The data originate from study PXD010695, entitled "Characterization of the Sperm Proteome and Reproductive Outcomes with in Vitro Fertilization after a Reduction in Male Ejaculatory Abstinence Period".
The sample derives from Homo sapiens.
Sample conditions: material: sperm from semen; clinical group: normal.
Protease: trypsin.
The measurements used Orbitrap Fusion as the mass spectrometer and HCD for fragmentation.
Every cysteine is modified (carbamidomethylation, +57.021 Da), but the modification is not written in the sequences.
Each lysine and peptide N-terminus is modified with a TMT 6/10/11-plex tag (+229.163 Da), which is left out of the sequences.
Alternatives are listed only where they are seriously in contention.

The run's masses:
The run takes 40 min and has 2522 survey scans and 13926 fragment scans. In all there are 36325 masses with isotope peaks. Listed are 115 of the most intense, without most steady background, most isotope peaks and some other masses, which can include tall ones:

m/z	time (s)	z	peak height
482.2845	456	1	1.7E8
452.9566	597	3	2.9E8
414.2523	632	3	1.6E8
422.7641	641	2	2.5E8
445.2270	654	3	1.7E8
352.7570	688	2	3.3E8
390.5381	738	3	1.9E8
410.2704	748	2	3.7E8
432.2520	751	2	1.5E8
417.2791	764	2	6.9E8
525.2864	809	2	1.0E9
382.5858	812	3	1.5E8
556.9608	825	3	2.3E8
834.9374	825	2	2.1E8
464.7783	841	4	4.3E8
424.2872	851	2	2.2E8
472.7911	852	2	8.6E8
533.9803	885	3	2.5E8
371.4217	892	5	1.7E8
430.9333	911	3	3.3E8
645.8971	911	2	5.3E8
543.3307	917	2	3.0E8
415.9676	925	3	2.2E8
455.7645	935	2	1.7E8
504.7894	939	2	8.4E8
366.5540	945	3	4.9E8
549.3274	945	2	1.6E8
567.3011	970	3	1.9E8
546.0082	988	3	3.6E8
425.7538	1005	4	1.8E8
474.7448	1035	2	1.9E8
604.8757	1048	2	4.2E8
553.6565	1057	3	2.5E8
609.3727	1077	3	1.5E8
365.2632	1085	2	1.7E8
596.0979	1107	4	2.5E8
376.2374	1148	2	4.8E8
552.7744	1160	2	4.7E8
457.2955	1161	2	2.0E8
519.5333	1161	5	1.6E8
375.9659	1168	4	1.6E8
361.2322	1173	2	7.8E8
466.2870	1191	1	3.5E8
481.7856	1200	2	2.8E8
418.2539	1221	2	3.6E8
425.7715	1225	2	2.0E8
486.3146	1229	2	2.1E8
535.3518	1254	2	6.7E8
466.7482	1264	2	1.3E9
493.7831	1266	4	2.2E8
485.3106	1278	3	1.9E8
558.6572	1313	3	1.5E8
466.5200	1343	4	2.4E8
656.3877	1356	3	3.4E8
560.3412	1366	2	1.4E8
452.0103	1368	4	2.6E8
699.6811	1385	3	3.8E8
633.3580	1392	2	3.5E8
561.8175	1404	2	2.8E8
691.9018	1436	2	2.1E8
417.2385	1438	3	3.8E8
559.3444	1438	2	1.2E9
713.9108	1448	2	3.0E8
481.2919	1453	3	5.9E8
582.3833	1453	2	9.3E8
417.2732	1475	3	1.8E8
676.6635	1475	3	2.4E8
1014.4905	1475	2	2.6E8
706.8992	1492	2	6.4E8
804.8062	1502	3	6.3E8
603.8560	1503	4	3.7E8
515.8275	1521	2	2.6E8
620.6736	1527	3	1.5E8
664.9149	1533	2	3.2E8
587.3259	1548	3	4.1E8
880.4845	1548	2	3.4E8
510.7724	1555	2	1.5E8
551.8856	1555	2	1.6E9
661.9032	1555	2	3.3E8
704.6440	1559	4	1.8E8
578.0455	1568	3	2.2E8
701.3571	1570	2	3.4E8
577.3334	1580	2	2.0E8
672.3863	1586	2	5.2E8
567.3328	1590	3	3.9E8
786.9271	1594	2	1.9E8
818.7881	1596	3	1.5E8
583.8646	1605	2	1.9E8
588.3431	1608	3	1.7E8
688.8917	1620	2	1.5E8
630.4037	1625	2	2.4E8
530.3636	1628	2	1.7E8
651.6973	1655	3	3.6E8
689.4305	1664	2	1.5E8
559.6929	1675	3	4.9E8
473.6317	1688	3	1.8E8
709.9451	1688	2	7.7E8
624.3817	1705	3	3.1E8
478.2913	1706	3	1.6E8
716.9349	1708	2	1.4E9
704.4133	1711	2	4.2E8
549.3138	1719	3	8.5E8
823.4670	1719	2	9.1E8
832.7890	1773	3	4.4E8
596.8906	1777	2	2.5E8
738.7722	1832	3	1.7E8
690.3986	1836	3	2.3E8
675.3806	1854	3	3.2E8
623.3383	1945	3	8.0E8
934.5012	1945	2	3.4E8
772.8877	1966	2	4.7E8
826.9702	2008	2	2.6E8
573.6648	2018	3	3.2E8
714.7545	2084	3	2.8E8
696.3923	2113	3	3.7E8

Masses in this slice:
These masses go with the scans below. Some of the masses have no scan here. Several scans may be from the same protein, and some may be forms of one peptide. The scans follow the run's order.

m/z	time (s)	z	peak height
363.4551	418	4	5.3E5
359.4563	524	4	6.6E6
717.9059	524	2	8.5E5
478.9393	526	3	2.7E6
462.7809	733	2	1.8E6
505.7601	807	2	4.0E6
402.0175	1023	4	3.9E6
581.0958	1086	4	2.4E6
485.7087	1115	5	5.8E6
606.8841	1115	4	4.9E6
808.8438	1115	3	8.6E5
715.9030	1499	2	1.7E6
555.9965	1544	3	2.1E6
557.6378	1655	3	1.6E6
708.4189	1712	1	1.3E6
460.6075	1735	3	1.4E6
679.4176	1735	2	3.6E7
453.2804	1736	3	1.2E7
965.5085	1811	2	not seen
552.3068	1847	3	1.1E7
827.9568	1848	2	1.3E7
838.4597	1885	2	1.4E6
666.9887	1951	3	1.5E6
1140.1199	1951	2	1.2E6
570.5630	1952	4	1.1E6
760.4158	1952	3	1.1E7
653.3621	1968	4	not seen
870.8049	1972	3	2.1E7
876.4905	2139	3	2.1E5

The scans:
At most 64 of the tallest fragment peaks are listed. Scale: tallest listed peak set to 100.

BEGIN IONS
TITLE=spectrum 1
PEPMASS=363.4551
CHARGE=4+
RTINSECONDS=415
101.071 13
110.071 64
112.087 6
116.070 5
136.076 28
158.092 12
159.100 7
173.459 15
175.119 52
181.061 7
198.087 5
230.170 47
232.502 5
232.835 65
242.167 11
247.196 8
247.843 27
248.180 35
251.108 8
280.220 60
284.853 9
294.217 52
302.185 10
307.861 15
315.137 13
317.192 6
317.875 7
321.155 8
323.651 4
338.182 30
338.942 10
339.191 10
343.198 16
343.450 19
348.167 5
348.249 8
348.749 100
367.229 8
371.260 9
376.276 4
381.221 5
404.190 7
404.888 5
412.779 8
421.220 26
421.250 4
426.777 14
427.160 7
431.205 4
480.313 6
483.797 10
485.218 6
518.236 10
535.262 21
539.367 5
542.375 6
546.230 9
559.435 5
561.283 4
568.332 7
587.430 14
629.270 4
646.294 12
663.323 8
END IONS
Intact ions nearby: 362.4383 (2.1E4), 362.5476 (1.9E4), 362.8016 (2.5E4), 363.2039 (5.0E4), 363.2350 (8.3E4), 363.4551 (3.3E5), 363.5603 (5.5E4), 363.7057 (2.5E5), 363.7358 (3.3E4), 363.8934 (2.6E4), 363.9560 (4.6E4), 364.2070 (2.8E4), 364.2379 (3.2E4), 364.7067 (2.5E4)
First choice: KHQNM[+15.9949]YR
Probability: 0.99
Source protein: Carnitine O-palmitoyltransferase 1, muscle isoform (CPT1B, Q92523)
Peak labels:
101.071	Imm-Q
110.071	Imm-H
112.087	Imm-R-17
136.076	Imm-Y
158.092	y1-17
175.119	y1
230.170	intact tag
242.167	b2(3+)
284.853	b3(3+)
294.217	b1(2+)
321.155	y2-17
338.182	y2
421.220	y3-64
426.777	b3(2+)
483.797	b4(2+)
485.218	y3
535.262	y4-64
559.435	a1
587.430	b1
663.323	y5-64

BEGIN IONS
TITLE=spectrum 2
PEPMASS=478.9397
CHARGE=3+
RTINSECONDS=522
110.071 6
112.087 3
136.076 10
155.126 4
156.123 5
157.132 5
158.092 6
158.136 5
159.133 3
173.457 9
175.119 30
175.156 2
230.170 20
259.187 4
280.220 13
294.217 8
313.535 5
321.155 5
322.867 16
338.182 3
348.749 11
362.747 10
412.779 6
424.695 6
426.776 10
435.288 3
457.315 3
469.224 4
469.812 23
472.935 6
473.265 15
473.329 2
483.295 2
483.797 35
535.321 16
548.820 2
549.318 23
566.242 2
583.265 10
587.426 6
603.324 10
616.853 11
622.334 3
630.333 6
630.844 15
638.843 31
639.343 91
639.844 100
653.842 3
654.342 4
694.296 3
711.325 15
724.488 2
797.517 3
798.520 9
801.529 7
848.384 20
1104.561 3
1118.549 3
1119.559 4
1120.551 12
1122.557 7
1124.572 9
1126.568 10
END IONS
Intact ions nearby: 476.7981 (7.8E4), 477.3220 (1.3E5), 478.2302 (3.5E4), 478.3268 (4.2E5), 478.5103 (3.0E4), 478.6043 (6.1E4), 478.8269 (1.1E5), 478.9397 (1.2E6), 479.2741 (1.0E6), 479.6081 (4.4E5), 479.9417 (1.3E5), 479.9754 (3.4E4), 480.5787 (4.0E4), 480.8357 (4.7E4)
Against scan 1, this peptide measures about 15.99 Da lighter. The peaks in common include scan 1's b1, b1(2+), b3(2+), b4(2+), y1 and y2. Moved by the same mass: scan 1's y3 to 469.224.
First choice: KHQNMYR
Probability: 0.99
Source protein: Carnitine O-palmitoyltransferase 1, muscle isoform (CPT1B, Q92523)
Peak labels:
110.071	Imm-H
112.087	Imm-R-17
136.076	Imm-Y
158.092	y1-17
175.119	y1
230.170	intact tag
294.217	b1(2+)
321.155	y2-17
338.182	y2
362.747	b2(2+)
424.695	y6(2+)
426.776	b3(2+)
469.224	y3
472.935	precursor-18(3+)
473.265	precursor-17(3+)
483.797	b4(2+)
549.318	b5(2+)
566.242	y4-17
583.265	y4
587.426	b1
622.334	b6-17(2+)
630.844	b6(2+)
694.296	y5-17
711.325	y5
724.488	b2
848.384	y6

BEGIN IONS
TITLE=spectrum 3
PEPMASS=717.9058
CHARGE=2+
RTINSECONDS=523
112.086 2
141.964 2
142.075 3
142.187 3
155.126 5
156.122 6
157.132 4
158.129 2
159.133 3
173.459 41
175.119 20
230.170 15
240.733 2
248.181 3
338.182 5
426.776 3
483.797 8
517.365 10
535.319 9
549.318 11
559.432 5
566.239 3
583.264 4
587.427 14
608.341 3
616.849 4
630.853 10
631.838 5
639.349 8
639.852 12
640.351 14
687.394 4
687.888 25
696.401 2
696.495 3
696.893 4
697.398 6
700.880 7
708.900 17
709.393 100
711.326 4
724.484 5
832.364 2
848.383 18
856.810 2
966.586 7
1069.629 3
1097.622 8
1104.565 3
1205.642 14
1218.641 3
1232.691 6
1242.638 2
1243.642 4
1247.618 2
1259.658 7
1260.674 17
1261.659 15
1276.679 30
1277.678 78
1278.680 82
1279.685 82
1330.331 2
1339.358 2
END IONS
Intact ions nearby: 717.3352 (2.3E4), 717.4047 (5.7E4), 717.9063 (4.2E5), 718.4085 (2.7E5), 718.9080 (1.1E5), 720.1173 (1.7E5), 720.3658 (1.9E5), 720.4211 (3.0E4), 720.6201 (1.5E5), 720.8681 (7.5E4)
The same neutral mass as scan 2, at another charge and at about the same time. Shared peaks include that scan's b4(2+), b5(2+), b6(2+), y1, y2, y4, y5 and y6.
First choice: KHQNMYR
Probability: 0.99
Source protein: Carnitine O-palmitoyltransferase 1, muscle isoform (CPT1B, Q92523)
Peak labels:
112.086	Imm-R-17
175.119	y1
230.170	intact tag
338.182	y2
483.797	b4(2+)
549.318	b5(2+)
559.432	a1
566.239	y4-17
583.264	y4
587.427	b1
630.853	b6(2+)
696.495	a2
708.900	precursor-18(2+)
709.393	precursor-17(2+)
711.326	y5
724.484	b2
848.383	y6
966.586	b4
1069.629	a5
1097.622	b5

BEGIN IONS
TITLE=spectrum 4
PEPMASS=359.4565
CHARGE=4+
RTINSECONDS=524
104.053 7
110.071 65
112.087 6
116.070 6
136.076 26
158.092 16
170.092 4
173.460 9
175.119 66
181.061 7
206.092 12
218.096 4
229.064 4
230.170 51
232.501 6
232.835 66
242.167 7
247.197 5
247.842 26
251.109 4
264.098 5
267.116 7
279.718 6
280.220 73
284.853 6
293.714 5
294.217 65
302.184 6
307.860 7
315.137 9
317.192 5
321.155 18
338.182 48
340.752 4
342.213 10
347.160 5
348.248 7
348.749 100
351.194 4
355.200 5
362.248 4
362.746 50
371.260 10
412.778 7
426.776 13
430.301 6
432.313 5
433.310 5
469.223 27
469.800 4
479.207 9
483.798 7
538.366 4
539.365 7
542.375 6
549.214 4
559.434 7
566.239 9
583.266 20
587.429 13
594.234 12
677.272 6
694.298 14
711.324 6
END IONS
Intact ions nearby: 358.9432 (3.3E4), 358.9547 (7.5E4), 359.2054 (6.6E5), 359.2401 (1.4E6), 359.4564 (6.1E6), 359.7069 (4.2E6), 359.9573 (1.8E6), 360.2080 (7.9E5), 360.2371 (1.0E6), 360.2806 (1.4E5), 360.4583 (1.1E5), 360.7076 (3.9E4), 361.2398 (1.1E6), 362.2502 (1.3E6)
Same neutral mass as scan 3, in a different charge state and at about the same time. The peaks in common include scan 3's b1, b4(2+), y1, y2, y4 and y5.
First choice: KHQNMYR
Probability: 0.99
Source protein: Carnitine O-palmitoyltransferase 1, muscle isoform (CPT1B, Q92523)
Peak labels:
104.053	Imm-M
110.071	Imm-H
112.087	Imm-R-17
136.076	Imm-Y
158.092	y1-17
175.119	y1
230.170	intact tag
242.167	b2(3+)
284.853	b3(3+)
294.217	b1(2+)
321.155	y2-17
338.182	y2
355.200	precursor-17(4+)
362.746	b2(2+)
426.776	b3(2+)
469.223	y3
483.798	b4(2+)
559.434	a1
566.239	y4-17
583.266	y4
587.429	b1
694.298	y5-17
711.324	y5

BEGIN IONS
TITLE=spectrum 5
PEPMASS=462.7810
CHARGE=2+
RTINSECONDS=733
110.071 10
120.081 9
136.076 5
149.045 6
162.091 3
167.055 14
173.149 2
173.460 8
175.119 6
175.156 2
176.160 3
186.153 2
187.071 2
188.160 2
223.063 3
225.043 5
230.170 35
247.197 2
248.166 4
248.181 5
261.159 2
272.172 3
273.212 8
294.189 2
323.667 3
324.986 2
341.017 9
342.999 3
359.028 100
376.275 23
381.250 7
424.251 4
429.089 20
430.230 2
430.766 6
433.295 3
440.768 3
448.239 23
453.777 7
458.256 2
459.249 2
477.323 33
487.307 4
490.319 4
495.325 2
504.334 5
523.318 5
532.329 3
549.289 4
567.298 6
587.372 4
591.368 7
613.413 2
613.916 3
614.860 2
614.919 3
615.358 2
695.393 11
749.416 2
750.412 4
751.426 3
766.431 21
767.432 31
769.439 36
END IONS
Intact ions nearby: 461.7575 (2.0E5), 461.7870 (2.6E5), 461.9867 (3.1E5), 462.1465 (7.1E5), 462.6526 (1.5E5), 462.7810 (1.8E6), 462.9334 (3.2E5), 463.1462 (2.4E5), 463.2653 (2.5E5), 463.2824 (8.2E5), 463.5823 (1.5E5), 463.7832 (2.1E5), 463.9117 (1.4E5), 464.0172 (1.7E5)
First choice: not identified

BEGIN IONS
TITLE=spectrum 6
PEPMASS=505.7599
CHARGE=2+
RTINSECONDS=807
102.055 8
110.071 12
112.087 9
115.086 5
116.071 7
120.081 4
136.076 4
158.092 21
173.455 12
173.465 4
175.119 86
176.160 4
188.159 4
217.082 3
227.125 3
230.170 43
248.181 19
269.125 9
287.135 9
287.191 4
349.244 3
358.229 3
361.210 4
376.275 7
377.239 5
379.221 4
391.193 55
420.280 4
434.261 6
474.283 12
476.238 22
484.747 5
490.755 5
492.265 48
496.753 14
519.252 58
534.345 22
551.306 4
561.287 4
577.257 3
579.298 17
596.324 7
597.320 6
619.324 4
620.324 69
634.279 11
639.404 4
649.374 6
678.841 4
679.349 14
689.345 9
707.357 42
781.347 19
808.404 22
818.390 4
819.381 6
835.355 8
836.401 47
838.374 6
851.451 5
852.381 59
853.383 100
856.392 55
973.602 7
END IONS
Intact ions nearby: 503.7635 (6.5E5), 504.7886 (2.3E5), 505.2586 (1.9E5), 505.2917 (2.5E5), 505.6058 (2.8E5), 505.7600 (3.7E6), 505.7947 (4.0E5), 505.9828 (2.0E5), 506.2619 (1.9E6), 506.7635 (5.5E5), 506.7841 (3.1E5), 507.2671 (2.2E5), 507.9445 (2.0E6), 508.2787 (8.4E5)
First choice: GFADSER
Probability: 0.90
Source protein: Formin-binding protein 1-like (FNBP1L, Q5T0N5)
Peak labels:
102.055	Imm-E
112.087	Imm-R-17
120.081	Imm-F
158.092	y1-17
175.119	y1
230.170	intact tag
287.135	y2-17
287.191	b1
391.193	y3
434.261	b2
496.753	precursor-18(2+)
577.257	y5
620.324	b4
689.345	b5-18
707.357	b5
808.404	a6
818.390	b6-18
836.401	b6

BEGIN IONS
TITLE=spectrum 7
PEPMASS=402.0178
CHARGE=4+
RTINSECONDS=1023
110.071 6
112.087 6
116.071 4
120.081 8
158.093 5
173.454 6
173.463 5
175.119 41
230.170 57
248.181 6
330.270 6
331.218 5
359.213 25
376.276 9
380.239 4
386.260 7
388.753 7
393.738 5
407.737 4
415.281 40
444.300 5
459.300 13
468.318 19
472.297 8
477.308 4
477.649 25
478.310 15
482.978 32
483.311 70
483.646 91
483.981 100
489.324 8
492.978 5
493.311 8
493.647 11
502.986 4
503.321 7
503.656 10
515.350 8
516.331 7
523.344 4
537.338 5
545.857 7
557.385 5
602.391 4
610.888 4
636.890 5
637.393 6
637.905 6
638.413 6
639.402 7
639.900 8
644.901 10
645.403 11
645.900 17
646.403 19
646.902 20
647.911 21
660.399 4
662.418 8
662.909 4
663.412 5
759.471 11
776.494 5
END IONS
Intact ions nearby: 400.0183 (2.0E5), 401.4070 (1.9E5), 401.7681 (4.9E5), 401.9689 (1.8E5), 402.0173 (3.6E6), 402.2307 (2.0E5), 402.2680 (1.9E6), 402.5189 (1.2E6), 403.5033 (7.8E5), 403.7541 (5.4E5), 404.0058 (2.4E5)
First choice: EIKPFKR
Probability: 0.75
Source protein: SPARC-related modular calcium-binding protein 2 (SMOC2, Q9H3U7), if the peptide is right
Peak labels:
112.087	Imm-R-17
120.081	Imm-F
158.093	y1-17
175.119	y1
230.170	intact tag
331.218	a1
359.213	b1
380.239	y4-17(2+)
388.753	y4(2+)
415.281	b3(2+)
444.300	a2
472.297	b2
477.649	b6(3+)
515.350	y2-17
537.338	b5(2+)
662.418	y3-17
759.471	y4-17
776.494	y4

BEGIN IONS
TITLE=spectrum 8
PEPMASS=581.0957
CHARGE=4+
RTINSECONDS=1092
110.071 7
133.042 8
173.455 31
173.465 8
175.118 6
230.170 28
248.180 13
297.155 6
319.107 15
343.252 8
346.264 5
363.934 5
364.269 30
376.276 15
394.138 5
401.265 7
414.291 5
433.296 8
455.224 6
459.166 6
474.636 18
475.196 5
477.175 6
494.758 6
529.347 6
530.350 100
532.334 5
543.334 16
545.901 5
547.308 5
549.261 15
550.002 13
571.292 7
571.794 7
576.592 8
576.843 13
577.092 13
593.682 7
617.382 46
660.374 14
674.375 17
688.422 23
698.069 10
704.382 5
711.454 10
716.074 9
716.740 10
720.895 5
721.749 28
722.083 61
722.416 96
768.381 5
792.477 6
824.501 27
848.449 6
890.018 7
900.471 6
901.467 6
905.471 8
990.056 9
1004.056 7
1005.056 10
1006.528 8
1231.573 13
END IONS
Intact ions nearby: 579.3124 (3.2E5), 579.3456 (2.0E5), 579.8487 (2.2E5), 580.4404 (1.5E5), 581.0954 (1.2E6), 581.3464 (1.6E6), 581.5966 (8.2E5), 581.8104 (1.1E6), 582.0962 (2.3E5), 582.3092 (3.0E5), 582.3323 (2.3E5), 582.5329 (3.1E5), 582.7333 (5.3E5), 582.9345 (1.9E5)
First choice: IAEMPESEDKKK
Probability: 0.99
Source protein: Testis-expressed protein 11 (TEX11, Q8IYF3)
Peak labels:
230.170	intact tag
343.252	b1
364.269	y3(3+)
376.276	y1
414.291	b2
474.636	y6(3+)
543.334	b3
545.901	y3(2+)
550.002	y8(3+)
576.592	precursor-18(4+)
576.843	precursor-17(4+)
577.092	precursor-17(4+) 13C
593.682	y9(3+)
660.374	y11(3+)
674.375	b4
711.454	y6(2+)
824.501	y8(2+)
890.018	y9(2+)
900.471	b6
901.467	b6 13C
990.056	y11(2+)
1231.573	b9

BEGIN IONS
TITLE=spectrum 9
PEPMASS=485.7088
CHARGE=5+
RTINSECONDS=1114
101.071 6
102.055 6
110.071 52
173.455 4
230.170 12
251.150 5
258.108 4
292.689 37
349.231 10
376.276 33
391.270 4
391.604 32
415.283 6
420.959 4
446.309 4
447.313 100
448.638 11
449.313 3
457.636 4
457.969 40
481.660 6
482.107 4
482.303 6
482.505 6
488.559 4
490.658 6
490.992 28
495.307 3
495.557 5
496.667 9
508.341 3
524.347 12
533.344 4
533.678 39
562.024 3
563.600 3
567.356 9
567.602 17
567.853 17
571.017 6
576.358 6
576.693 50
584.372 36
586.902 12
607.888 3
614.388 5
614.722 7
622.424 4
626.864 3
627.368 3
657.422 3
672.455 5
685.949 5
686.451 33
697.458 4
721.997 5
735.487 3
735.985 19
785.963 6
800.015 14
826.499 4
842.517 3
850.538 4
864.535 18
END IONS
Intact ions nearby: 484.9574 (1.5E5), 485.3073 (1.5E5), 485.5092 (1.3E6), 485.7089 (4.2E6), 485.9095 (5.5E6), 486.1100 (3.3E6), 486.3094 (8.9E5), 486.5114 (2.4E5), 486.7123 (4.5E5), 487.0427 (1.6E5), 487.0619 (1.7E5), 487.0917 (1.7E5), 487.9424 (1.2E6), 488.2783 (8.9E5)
First choice: KKLDAQVQELHAK
Probability: 0.99
Source protein: Myosin-10 (MYH10, P35580)
Peak labels:
101.071	Imm-Q
102.055	Imm-E
110.071	Imm-H
230.170	intact tag
251.150	int LH
258.108	int QE
292.689	y3(2+)
349.231	y4(2+)
376.276	y1
391.604	b4(3+)
415.283	b5(3+)
447.313	y2
457.969	b6(3+)
482.107	precursor-18(5+)
482.303	precursor-17(5+)
482.505	precursor-17(5+) 13C
490.992	b7(3+)
533.678	b8(3+)
576.693	b9(3+)
584.372	y3
586.902	b4(2+)
614.388	b10(3+)
614.722	b10(3+) 13C
622.424	b5(2+)
626.864	y9(2+)
627.368	y9(2+) 13C
686.451	b6(2+)
697.458	y4
735.985	b7(2+)
800.015	b8(2+)
826.499	y5
864.535	b9(2+)

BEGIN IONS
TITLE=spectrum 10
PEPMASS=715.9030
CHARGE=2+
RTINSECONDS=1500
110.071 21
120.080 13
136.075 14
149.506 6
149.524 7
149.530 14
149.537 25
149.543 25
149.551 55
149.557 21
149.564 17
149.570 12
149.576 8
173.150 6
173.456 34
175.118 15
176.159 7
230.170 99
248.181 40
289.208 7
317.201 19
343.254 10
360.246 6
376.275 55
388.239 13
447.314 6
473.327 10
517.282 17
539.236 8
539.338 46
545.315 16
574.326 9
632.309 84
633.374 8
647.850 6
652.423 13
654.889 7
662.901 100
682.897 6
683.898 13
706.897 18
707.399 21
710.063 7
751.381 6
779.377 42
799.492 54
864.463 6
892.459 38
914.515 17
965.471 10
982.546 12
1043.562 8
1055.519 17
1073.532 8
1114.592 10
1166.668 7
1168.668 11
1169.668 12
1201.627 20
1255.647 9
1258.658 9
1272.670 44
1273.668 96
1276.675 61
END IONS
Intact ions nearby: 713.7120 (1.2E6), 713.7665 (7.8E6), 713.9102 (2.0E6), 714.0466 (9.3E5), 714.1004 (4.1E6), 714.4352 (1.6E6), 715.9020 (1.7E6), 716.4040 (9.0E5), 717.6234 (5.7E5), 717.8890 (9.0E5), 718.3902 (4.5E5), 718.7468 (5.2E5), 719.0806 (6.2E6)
First choice: SAEDFIYK
Probability: 0.99
Source protein: Neurobeachin-like protein 1 (NBEAL1, Q6ZS30)
Peak labels:
120.080	Imm-F
136.075	Imm-Y
230.170	intact tag
289.208	a1
317.201	b1
360.246	a2
376.275	y1
388.239	b2
517.282	b3
539.338	y2
632.309	b4
652.423	y3
706.897	precursor-18(2+)
707.399	precursor-18(2+) 13C
751.381	a5
779.377	b5
799.492	y4
864.463	a6
892.459	b6
914.515	y5
1043.562	y6
1055.519	b7
1114.592	y7

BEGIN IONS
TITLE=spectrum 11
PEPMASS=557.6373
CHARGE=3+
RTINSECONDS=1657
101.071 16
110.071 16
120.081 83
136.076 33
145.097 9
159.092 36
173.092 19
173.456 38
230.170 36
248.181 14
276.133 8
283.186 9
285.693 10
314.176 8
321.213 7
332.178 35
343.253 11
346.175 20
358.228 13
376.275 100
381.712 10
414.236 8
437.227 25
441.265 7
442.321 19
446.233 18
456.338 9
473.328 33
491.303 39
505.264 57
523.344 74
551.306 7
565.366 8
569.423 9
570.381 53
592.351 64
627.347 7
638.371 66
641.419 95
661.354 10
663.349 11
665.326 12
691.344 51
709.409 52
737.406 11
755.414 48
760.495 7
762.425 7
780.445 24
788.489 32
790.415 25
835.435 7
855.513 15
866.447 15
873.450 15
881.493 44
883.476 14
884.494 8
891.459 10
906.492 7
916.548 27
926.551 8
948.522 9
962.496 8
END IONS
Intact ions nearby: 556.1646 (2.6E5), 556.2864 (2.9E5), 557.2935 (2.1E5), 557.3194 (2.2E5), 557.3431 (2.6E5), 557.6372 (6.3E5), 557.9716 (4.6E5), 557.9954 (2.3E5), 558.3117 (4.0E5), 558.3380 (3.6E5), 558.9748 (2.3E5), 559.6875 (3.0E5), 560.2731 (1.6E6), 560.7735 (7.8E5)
First choice: QM[+15.9949]WVTAADFK
Probability: 0.99
Source protein: Actin-related protein T2 (ACTRT2, Q8TDY3)
Peak labels:
101.071	Imm-Q
120.081	Imm-F
145.097	int TA-28
159.092	Imm-W
173.092	int TA
230.170	intact tag
358.228	b1
376.275	y1
441.265	b2-64
505.264	b2
523.344	y2
627.347	b3-64
638.371	y3
663.349	a3
691.344	b3
709.409	y4
780.445	y5
790.415	b4
873.450	b5-18
881.493	y6
891.459	b5
962.496	b6
Apparently also in the isolation window: LVQAFQYTDK, charge 3, m/z 557.66; its peaks: b2 442.321, y2 491.303, b3 570.381, y3 592.351, b4 641.419, y4 755.414, b5 788.489, y5 883.476, b6 916.548

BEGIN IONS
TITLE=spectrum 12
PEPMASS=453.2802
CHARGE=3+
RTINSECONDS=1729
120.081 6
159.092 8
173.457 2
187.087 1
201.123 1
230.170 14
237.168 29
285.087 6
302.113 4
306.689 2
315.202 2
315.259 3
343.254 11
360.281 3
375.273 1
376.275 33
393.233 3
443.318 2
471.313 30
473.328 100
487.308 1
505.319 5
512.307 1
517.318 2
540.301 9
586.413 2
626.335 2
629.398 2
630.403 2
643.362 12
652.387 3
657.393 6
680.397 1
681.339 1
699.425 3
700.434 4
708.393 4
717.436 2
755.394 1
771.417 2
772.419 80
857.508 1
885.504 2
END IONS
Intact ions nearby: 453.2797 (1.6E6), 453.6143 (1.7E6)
First choice: LQWDIPK
Probability: 0.99
Source protein: Carnitine O-palmitoyltransferase 1, muscle isoform (CPT1B, Q92523)
Peak labels:
159.092	Imm-W
230.170	intact tag
237.168	y2(2+)
302.113	int WD
315.259	a1
343.254	b1
376.275	y1
443.318	a2
471.313	b2
473.328	y2
586.413	y3
629.398	a3
657.393	b3
755.394	b4-17
772.419	b4
857.508	a5
885.504	b5

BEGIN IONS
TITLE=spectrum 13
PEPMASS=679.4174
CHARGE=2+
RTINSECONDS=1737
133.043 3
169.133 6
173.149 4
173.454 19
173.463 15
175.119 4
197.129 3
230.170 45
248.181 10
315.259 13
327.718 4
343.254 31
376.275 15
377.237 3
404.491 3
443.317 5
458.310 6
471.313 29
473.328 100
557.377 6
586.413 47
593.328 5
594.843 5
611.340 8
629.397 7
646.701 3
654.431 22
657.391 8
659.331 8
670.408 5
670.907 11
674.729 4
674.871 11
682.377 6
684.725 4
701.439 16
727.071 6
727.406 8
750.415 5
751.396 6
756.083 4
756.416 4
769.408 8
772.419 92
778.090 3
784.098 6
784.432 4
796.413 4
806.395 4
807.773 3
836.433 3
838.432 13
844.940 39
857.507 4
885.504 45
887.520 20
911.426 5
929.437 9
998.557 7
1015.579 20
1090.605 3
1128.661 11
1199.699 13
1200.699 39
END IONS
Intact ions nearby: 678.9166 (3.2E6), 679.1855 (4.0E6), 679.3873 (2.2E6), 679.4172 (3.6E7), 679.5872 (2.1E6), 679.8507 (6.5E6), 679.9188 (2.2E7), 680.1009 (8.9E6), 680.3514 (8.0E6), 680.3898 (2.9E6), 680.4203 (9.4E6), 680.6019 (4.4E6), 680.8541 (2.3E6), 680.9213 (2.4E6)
The same neutral mass as scan 12, in a different charge state and at about the same time. The peaks in common include that scan's b1, b2, b3, b4, b5, y1, y2 and y3.
First choice: LQWDIPK
Probability: 0.99
Source protein: Carnitine O-palmitoyltransferase 1, muscle isoform (CPT1B, Q92523)
Peak labels:
230.170	intact tag
315.259	a1
343.254	b1
376.275	y1
443.317	a2
471.313	b2
473.328	y2
586.413	y3
629.397	a3
657.391	b3
670.408	precursor-18(2+)
670.907	precursor-17(2+)
701.439	y4
772.419	b4
857.507	a5
885.504	b5
887.520	y5
998.557	y6-17
1015.579	y6
Apparently also in the isolation window: FFSASCVPGADKGQFPNLCR, charge 4, m/z 679.85; its peaks: y1 175.119, b3 611.340, y5 659.331, b4 682.377, b5 769.408, y6 806.395, b6 929.437

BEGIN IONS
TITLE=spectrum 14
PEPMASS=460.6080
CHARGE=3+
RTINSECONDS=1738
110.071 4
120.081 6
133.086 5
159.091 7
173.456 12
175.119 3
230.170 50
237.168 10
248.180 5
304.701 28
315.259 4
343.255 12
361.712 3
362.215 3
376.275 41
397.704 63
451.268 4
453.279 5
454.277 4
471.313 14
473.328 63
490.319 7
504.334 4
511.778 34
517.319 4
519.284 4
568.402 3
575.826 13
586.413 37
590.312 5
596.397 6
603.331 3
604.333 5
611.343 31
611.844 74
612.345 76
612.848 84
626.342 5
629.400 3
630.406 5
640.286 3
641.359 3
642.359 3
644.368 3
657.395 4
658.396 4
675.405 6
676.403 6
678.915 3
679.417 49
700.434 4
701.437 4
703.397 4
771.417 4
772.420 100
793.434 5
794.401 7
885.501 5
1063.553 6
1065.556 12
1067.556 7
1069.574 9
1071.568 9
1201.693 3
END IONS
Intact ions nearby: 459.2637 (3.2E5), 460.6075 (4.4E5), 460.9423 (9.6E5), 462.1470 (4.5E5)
Against scan 13, this peptide measures about 21.98 Da heavier. Recurring here: that scan's b1, b2, b3, y1, y2 and y3. Shifted by that mass: scan 13's b4 to 794.401.
First choice: LQWDIPK and a sodium ion in place of a proton (+21.982 Da), position not fixed by the fragments
Probability: 0.90
Source protein: Carnitine O-palmitoyltransferase 1, muscle isoform (CPT1B, Q92523)
Peak labels:
159.091	Imm-W
230.170	intact tag
237.168	y2(2+)
315.259	a1
343.255	b1
362.215	y4(2+)
376.275	y1
471.313	b2
473.328	y2
519.284	y6(2+)
568.402	y3-18
586.413	y3
629.400	a3
657.395	b3
794.401	b4

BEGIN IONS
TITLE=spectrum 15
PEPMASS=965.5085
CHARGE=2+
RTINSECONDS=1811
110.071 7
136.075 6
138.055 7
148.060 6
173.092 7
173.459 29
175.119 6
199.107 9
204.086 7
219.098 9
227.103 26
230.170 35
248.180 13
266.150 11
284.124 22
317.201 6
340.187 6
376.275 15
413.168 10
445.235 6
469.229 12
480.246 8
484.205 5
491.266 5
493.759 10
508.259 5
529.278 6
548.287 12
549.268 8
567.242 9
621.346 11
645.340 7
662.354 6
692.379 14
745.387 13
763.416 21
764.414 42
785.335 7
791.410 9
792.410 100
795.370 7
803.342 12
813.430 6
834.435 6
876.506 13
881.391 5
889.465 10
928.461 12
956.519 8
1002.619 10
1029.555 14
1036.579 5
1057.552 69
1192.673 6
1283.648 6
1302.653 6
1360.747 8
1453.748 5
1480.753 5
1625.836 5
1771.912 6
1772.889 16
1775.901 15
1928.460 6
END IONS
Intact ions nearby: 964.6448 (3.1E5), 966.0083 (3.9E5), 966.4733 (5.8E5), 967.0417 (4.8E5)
First choice: GYGCAGVSSVAYGLLAR
Probability: 0.90
Source protein: Glutaryl-CoA dehydrogenase, mitochondrial (GCDH, Q92947)
Peak labels:
136.075	Imm-Y
175.119	y1
230.170	intact tag
795.370	b6
956.519	precursor-18(2+)
1036.579	y10
1192.673	y12
1480.753	y15
1625.836	y16-18

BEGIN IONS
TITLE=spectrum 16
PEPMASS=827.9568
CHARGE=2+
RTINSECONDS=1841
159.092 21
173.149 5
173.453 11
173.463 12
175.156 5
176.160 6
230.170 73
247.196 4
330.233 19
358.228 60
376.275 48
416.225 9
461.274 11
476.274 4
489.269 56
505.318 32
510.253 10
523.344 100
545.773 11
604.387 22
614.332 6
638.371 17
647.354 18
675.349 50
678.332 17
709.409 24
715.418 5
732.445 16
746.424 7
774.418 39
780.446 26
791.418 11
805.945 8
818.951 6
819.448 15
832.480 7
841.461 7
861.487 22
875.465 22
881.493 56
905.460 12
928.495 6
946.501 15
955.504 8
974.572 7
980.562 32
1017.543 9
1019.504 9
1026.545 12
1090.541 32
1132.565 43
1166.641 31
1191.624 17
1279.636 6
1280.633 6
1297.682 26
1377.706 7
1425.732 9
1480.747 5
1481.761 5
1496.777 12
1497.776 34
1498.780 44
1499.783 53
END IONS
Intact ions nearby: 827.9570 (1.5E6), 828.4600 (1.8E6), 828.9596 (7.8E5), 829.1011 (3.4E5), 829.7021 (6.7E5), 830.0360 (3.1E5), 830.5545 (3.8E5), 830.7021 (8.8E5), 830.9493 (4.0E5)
Relative to scan 11, this peptide measures about 15.99 Da lighter. Recurring here: scan 11's b1, y1, y2, y3, y4, y5 and y6. Moved by the same mass: that scan's b2 to 489.269, b3 to 675.349, b4 to 774.418, b5 to 875.465, b6 to 946.501.
First choice: QMWVTAADFK
Probability: 0.99
Source protein: Actin-related protein T2 (ACTRT2, Q8TDY3)
Peak labels:
159.092	Imm-W
230.170	intact tag
330.233	a1
358.228	b1
376.275	y1
461.274	a2
489.269	b2
523.344	y2
638.371	y3
647.354	a3
675.349	b3
709.409	y4
746.424	a4
774.418	b4
780.446	y5
818.951	precursor-18(2+)
819.448	precursor-17(2+)
875.465	b5
881.493	y6
928.495	b6-18
946.501	b6
980.562	y7
1017.543	b7
1132.565	b8
1166.641	y8
1279.636	b9
1280.633	b9 13C
1297.682	y9

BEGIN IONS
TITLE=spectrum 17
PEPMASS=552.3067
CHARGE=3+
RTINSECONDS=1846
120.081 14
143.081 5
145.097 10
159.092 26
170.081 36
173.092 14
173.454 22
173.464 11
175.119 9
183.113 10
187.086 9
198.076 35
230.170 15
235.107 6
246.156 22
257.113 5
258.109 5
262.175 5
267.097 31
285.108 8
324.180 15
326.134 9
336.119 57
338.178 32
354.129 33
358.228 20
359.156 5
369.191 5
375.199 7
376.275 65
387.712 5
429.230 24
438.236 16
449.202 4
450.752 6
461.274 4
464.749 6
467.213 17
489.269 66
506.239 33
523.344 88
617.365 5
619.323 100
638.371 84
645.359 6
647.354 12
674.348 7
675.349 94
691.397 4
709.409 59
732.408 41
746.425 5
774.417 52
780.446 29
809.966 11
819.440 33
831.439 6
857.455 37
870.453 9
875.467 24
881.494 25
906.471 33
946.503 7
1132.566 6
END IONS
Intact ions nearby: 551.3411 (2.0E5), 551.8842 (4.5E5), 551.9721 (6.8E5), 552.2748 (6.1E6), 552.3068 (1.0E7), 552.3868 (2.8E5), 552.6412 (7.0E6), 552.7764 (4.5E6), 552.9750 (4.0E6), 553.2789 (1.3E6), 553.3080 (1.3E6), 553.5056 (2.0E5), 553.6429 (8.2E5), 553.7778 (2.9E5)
Same neutral mass as scan 16, in a different charge state and at about the same time. Shared peaks include scan 16's b6, b8, y1, y2, y3, y4, y5 and y6.
First choice: QMWVTAADFK
Probability: 0.99
Source protein: Actin-related protein T2 (ACTRT2, Q8TDY3)
Peak labels:
120.081	Imm-F
143.081	int AA
145.097	int TA-28
159.092	Imm-W
173.092	int TA
230.170	intact tag
258.109	int AAD
262.175	y2(2+)
358.228	b1
359.156	int TAAD
376.275	y1
461.274	a2
489.269	b2
523.344	y2
638.371	y3
647.354	a3
675.349	b3
691.397	y4-18
709.409	y4
746.425	a4
774.417	b4
780.446	y5
857.455	b5-18
875.467	b5
881.494	y6
946.503	b6
1132.566	b8

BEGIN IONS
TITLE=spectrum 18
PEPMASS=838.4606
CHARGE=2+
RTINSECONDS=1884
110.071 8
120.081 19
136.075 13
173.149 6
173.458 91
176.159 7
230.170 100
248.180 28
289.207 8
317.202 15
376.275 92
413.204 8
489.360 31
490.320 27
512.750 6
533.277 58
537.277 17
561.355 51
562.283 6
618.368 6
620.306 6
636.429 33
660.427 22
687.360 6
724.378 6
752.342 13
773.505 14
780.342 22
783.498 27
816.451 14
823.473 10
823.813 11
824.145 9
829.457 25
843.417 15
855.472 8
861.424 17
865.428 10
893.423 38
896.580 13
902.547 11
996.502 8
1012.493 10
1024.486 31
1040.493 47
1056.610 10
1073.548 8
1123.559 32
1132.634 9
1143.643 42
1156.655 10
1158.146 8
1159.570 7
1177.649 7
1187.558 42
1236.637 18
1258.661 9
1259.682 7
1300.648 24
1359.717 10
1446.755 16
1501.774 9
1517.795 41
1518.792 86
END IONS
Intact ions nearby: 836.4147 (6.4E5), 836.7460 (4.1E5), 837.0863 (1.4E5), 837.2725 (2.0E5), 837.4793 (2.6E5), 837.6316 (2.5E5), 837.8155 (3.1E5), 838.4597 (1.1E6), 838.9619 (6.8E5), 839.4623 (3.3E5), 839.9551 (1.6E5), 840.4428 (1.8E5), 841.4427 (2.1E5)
First choice: STDSCLFFIK
Probability: 0.99
Source protein: Oxysterol-binding protein-related protein 1 (OSBPL1A, Q9BXW6)
Peak labels:
120.081	Imm-F
230.170	intact tag
289.207	a1
317.202	b1
376.275	y1
489.360	y2
533.277	b3
620.306	b4
636.429	y3
752.342	a5
780.342	b5
783.498	y4
829.457	precursor-18(2+)
865.428	a6
893.423	b6
896.580	y5
1012.493	a7
1040.493	b7
1056.610	y6
1143.643	y7
1159.570	a8
1187.558	b8
1258.661	y8
1300.648	b9
1359.717	y9

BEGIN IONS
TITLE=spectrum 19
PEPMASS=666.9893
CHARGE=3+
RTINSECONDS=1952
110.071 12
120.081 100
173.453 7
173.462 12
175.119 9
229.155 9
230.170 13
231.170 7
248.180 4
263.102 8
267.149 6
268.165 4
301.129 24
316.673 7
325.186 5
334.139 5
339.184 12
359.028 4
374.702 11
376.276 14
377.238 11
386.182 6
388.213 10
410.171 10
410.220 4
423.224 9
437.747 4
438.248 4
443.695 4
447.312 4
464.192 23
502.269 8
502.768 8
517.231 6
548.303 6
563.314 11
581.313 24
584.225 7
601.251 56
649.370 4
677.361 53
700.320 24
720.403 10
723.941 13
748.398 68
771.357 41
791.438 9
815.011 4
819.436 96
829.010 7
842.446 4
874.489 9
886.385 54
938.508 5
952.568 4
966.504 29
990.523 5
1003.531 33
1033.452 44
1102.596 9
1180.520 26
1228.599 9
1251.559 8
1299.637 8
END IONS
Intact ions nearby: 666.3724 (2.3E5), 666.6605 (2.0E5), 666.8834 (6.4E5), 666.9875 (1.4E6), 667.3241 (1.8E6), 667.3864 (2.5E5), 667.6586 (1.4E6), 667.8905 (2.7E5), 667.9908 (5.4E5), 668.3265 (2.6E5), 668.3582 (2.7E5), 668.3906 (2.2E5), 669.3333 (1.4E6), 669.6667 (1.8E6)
First choice: FWNAAFFDAVHCER
Probability: 0.99
Source protein: Uncharacterized protein KIAA0513 (KIAA0513, O60268)
Peak labels:
110.071	Imm-H
120.081	Imm-F
175.119	y1
230.170	intact tag
263.102	int FD
301.129	y4(2+)
334.139	int FDA
377.238	b1
386.182	y6(2+)
410.171	int FFD
443.695	y7(2+)
464.192	y3
517.231	y8(2+)
563.314	b2
584.225	y4-17
601.251	y4
649.370	a3
677.361	b3
700.320	y5
720.403	a4
748.398	b4
771.357	y6
791.438	a5
819.436	b5
886.385	y7
938.508	a6
966.504	b6
1033.452	y8
1180.520	y9
1228.599	b8
1251.559	y10
1299.637	b9

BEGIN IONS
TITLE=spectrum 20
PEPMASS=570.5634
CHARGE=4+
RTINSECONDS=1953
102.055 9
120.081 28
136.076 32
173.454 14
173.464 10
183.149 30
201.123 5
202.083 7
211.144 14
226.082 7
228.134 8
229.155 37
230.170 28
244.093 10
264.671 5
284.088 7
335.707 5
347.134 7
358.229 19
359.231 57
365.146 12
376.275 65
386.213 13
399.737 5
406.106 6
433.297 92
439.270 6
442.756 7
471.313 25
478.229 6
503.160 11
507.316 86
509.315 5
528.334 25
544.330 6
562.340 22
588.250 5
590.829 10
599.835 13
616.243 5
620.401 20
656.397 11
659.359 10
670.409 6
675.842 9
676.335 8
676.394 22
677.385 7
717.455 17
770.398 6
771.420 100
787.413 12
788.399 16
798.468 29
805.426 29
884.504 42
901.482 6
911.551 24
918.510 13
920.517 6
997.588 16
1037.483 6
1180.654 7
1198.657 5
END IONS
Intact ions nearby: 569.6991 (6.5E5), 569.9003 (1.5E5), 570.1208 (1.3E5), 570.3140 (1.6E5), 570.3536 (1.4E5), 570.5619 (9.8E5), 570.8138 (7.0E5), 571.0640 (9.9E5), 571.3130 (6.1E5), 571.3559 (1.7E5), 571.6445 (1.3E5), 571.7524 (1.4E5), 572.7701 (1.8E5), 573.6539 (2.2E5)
First choice: QLGQDLLNSYIENEGK
Probability: 0.99
Source protein: Heat shock 70 kDa protein 4L (HSPA4L, O95757)
Peak labels:
102.055	Imm-E
136.076	Imm-Y
202.083	int NS
228.134	int LN
230.170	intact tag
244.093	int QD
347.134	int NSY-18
358.229	b1
365.146	int NSY
376.275	y1
433.297	y2
471.313	b2
478.229	int LNSY
528.334	b3
544.330	y3-18
562.340	y3
656.397	b4
659.359	y4-17
771.420	b5
787.413	y5-18
788.399	y5-17
805.426	y5
884.504	b6
901.482	y6-17
918.510	y6
997.588	b7
1180.654	b9-18
1198.657	b9

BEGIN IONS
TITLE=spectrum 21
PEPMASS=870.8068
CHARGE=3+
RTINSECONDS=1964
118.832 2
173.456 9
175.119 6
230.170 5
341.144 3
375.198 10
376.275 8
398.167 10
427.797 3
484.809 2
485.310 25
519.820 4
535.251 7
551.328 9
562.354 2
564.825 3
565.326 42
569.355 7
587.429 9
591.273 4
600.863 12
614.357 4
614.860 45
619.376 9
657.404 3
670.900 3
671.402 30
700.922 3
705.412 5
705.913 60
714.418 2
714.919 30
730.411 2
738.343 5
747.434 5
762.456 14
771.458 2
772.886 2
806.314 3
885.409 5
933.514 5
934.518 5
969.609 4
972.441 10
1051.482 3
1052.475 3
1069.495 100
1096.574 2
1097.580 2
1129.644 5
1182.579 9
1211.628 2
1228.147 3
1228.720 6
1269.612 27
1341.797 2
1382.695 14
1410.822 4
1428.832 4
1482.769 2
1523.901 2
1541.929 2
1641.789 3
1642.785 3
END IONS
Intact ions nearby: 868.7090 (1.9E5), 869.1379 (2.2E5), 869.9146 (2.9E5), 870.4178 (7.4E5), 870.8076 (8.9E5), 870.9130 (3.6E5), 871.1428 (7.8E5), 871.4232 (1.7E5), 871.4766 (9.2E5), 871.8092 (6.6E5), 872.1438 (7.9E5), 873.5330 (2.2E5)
First choice: KPVADCVISIPSFFTDAER
Probability: 0.99
Source protein: Heat shock 70 kDa protein 4L (HSPA4L, O95757)
Peak labels:
175.119	y1
230.170	intact tag
375.198	y3
427.797	b4(2+)
485.310	b5(2+)
535.251	y9(2+)
565.326	b6(2+)
587.429	b1
591.273	y5
614.860	b7(2+)
671.402	b8(2+)
705.913	b9-18(2+)
714.919	b9(2+)
738.343	y6
762.456	b10-18(2+)
771.458	b10(2+)
885.409	y7
969.609	b5
972.441	y8
1051.482	y9-18
1052.475	y9-17
1069.495	y9
1129.644	b6
1182.579	y10
1228.720	b7
1269.612	y11
1341.797	b8
1382.695	y12
1410.822	b9-18
1428.832	b9
1523.901	b10-18
1641.789	y14
1642.785	y14 13C

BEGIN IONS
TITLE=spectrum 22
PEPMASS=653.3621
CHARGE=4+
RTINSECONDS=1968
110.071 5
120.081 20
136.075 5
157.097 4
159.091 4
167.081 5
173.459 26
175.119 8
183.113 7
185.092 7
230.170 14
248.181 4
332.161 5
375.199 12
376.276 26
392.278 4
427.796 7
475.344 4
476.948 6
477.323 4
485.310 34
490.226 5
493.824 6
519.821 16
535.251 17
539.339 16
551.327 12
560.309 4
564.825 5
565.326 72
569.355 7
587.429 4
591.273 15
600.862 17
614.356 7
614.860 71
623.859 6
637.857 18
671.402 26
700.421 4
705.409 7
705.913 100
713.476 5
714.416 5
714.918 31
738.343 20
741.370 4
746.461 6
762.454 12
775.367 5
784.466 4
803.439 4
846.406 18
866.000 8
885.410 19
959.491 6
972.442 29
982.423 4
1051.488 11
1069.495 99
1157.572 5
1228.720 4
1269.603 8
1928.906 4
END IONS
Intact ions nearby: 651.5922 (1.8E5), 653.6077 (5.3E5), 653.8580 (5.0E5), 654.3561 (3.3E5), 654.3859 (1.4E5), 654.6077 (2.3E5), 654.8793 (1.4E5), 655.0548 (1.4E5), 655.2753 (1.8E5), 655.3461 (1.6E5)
Same neutral mass as scan 21, in a different charge state and at about the same time. Shared peaks include that scan's y3, y5, y6, y7, y8, y9, y9(2+) and y11.
First choice: KPVADCVISIPSFFTDAER
Probability: 0.90
Source protein: Heat shock 70 kDa protein 4L (HSPA4L, O95757)
Peak labels:
120.081	Imm-F
157.097	int PS-28
167.081	int PS-18
175.119	y1
185.092	int PS
230.170	intact tag
332.161	int PSF
375.199	y3
392.278	b3(2+)
427.796	b4(2+)
485.310	b5(2+)
490.226	y4
535.251	y9(2+)
565.326	b6(2+)
587.429	b1
591.273	y5
614.860	b7(2+)
671.402	b8(2+)
705.913	b9-18(2+)
714.918	b9(2+)
738.343	y6
762.454	b10-18(2+)
885.410	y7
972.442	y8
1051.488	y9-18
1069.495	y9
1228.720	b7
1269.603	y11

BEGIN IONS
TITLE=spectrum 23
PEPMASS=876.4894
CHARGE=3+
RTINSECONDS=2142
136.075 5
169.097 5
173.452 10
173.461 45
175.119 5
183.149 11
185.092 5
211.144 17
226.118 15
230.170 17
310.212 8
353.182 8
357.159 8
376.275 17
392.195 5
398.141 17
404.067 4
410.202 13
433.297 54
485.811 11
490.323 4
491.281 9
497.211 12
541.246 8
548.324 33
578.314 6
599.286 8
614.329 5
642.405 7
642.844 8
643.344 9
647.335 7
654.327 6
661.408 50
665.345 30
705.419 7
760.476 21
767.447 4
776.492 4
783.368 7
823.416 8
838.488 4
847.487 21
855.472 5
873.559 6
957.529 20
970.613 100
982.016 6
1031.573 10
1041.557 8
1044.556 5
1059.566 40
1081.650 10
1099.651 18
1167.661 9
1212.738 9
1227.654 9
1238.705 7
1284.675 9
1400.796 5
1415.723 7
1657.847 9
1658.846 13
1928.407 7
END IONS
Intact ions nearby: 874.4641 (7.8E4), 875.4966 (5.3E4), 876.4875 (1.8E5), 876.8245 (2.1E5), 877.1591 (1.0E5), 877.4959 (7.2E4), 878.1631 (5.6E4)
First choice: NFSSPLPSPAGMLEPLVLDGK
Probability: 0.99
Source protein: Mitogen-activated protein kinase kinase kinase kinase 2 (MAP4K2, Q12851)
Peak labels:
169.097	int PA
183.149	int PL-28
185.092	int SP
211.144	int PL
226.118	int PAG
230.170	intact tag
310.212	int PLV
353.182	int PSPA
357.159	int PAGM
376.275	y1
410.202	int PSPAG
433.297	y2
485.811	y7(2+)
491.281	b2
541.246	int PSPAGM
548.324	y3
578.314	b3
599.286	int PAGMLE
647.335	b4-18
661.408	y4
665.345	b4
760.476	y5
873.559	y6
970.613	y7
1031.573	a8
1041.557	b8-18
1059.566	b8
1081.650	y8-18
1099.651	y8
1212.738	y9
1227.654	b10
1284.675	b11
1400.796	y11
1415.723	b12
1657.847	b14
1658.846	b14 13C

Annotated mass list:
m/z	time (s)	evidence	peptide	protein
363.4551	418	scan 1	KHQNM[+15.9949]YR	CPT1B
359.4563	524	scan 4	KHQNMYR	CPT1B
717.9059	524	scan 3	KHQNMYR	CPT1B
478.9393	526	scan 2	KHQNMYR	CPT1B
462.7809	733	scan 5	not assigned	-
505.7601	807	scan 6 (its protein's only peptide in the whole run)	GFADSER	FNBP1L (rests on one peptide)
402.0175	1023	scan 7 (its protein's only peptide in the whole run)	EIKPFKR (uncertain)	SMOC2, if the peptide is right (rests on one peptide)
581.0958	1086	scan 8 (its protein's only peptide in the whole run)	IAEMPESEDKKK	TEX11 (rests on one peptide)
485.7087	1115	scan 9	KKLDAQVQELHAK	MYH10
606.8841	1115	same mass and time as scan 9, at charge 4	KKLDAQVQELHAK	MYH10
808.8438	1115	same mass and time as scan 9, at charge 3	KKLDAQVQELHAK	MYH10
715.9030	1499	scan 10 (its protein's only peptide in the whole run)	SAEDFIYK	NBEAL1 (rests on one peptide)
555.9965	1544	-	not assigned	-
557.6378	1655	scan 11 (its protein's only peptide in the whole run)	QM[+15.9949]WVTAADFK	ACTRT2 (rests on one peptide)
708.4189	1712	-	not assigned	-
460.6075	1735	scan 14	LQWDIPK plus a sodium ion in place of a proton (+21.982 Da), site not determined	CPT1B
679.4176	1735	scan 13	LQWDIPK	CPT1B
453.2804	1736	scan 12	LQWDIPK	CPT1B
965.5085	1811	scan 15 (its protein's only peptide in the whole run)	GYGCAGVSSVAYGLLAR	GCDH (rests on one peptide)
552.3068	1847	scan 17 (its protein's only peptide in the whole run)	QMWVTAADFK	ACTRT2 (rests on one peptide)
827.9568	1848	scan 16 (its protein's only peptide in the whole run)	QMWVTAADFK	ACTRT2 (rests on one peptide)
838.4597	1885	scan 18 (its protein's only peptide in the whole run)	STDSCLFFIK	OSBPL1A (rests on one peptide)
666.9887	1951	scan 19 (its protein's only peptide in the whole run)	FWNAAFFDAVHCER	KIAA0513 (rests on one peptide)
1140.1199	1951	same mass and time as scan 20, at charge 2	QLGQDLLNSYIENEGK	HSPA4L
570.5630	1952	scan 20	QLGQDLLNSYIENEGK	HSPA4L
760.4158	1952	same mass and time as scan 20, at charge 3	QLGQDLLNSYIENEGK	HSPA4L
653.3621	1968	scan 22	KPVADCVISIPSFFTDAER	HSPA4L
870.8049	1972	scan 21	KPVADCVISIPSFFTDAER	HSPA4L
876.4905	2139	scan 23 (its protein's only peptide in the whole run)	NFSSPLPSPAGMLEPLVLDGK	MAP4K2 (rests on one peptide)

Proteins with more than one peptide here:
- Scans 1, 2, 3, 4, 12, 13 and 14: 2 peptides of Carnitine O-palmitoyltransferase 1, muscle isoform (CPT1B, Q92523). These scans cover residues 518-524 and 639-645 of its 772 residues.
- Scans 20, 21 and 22: 2 peptides of Heat shock 70 kDa protein 4L (HSPA4L, O95757). These scans cover residues 135-153 and 591-606 of its 839 residues.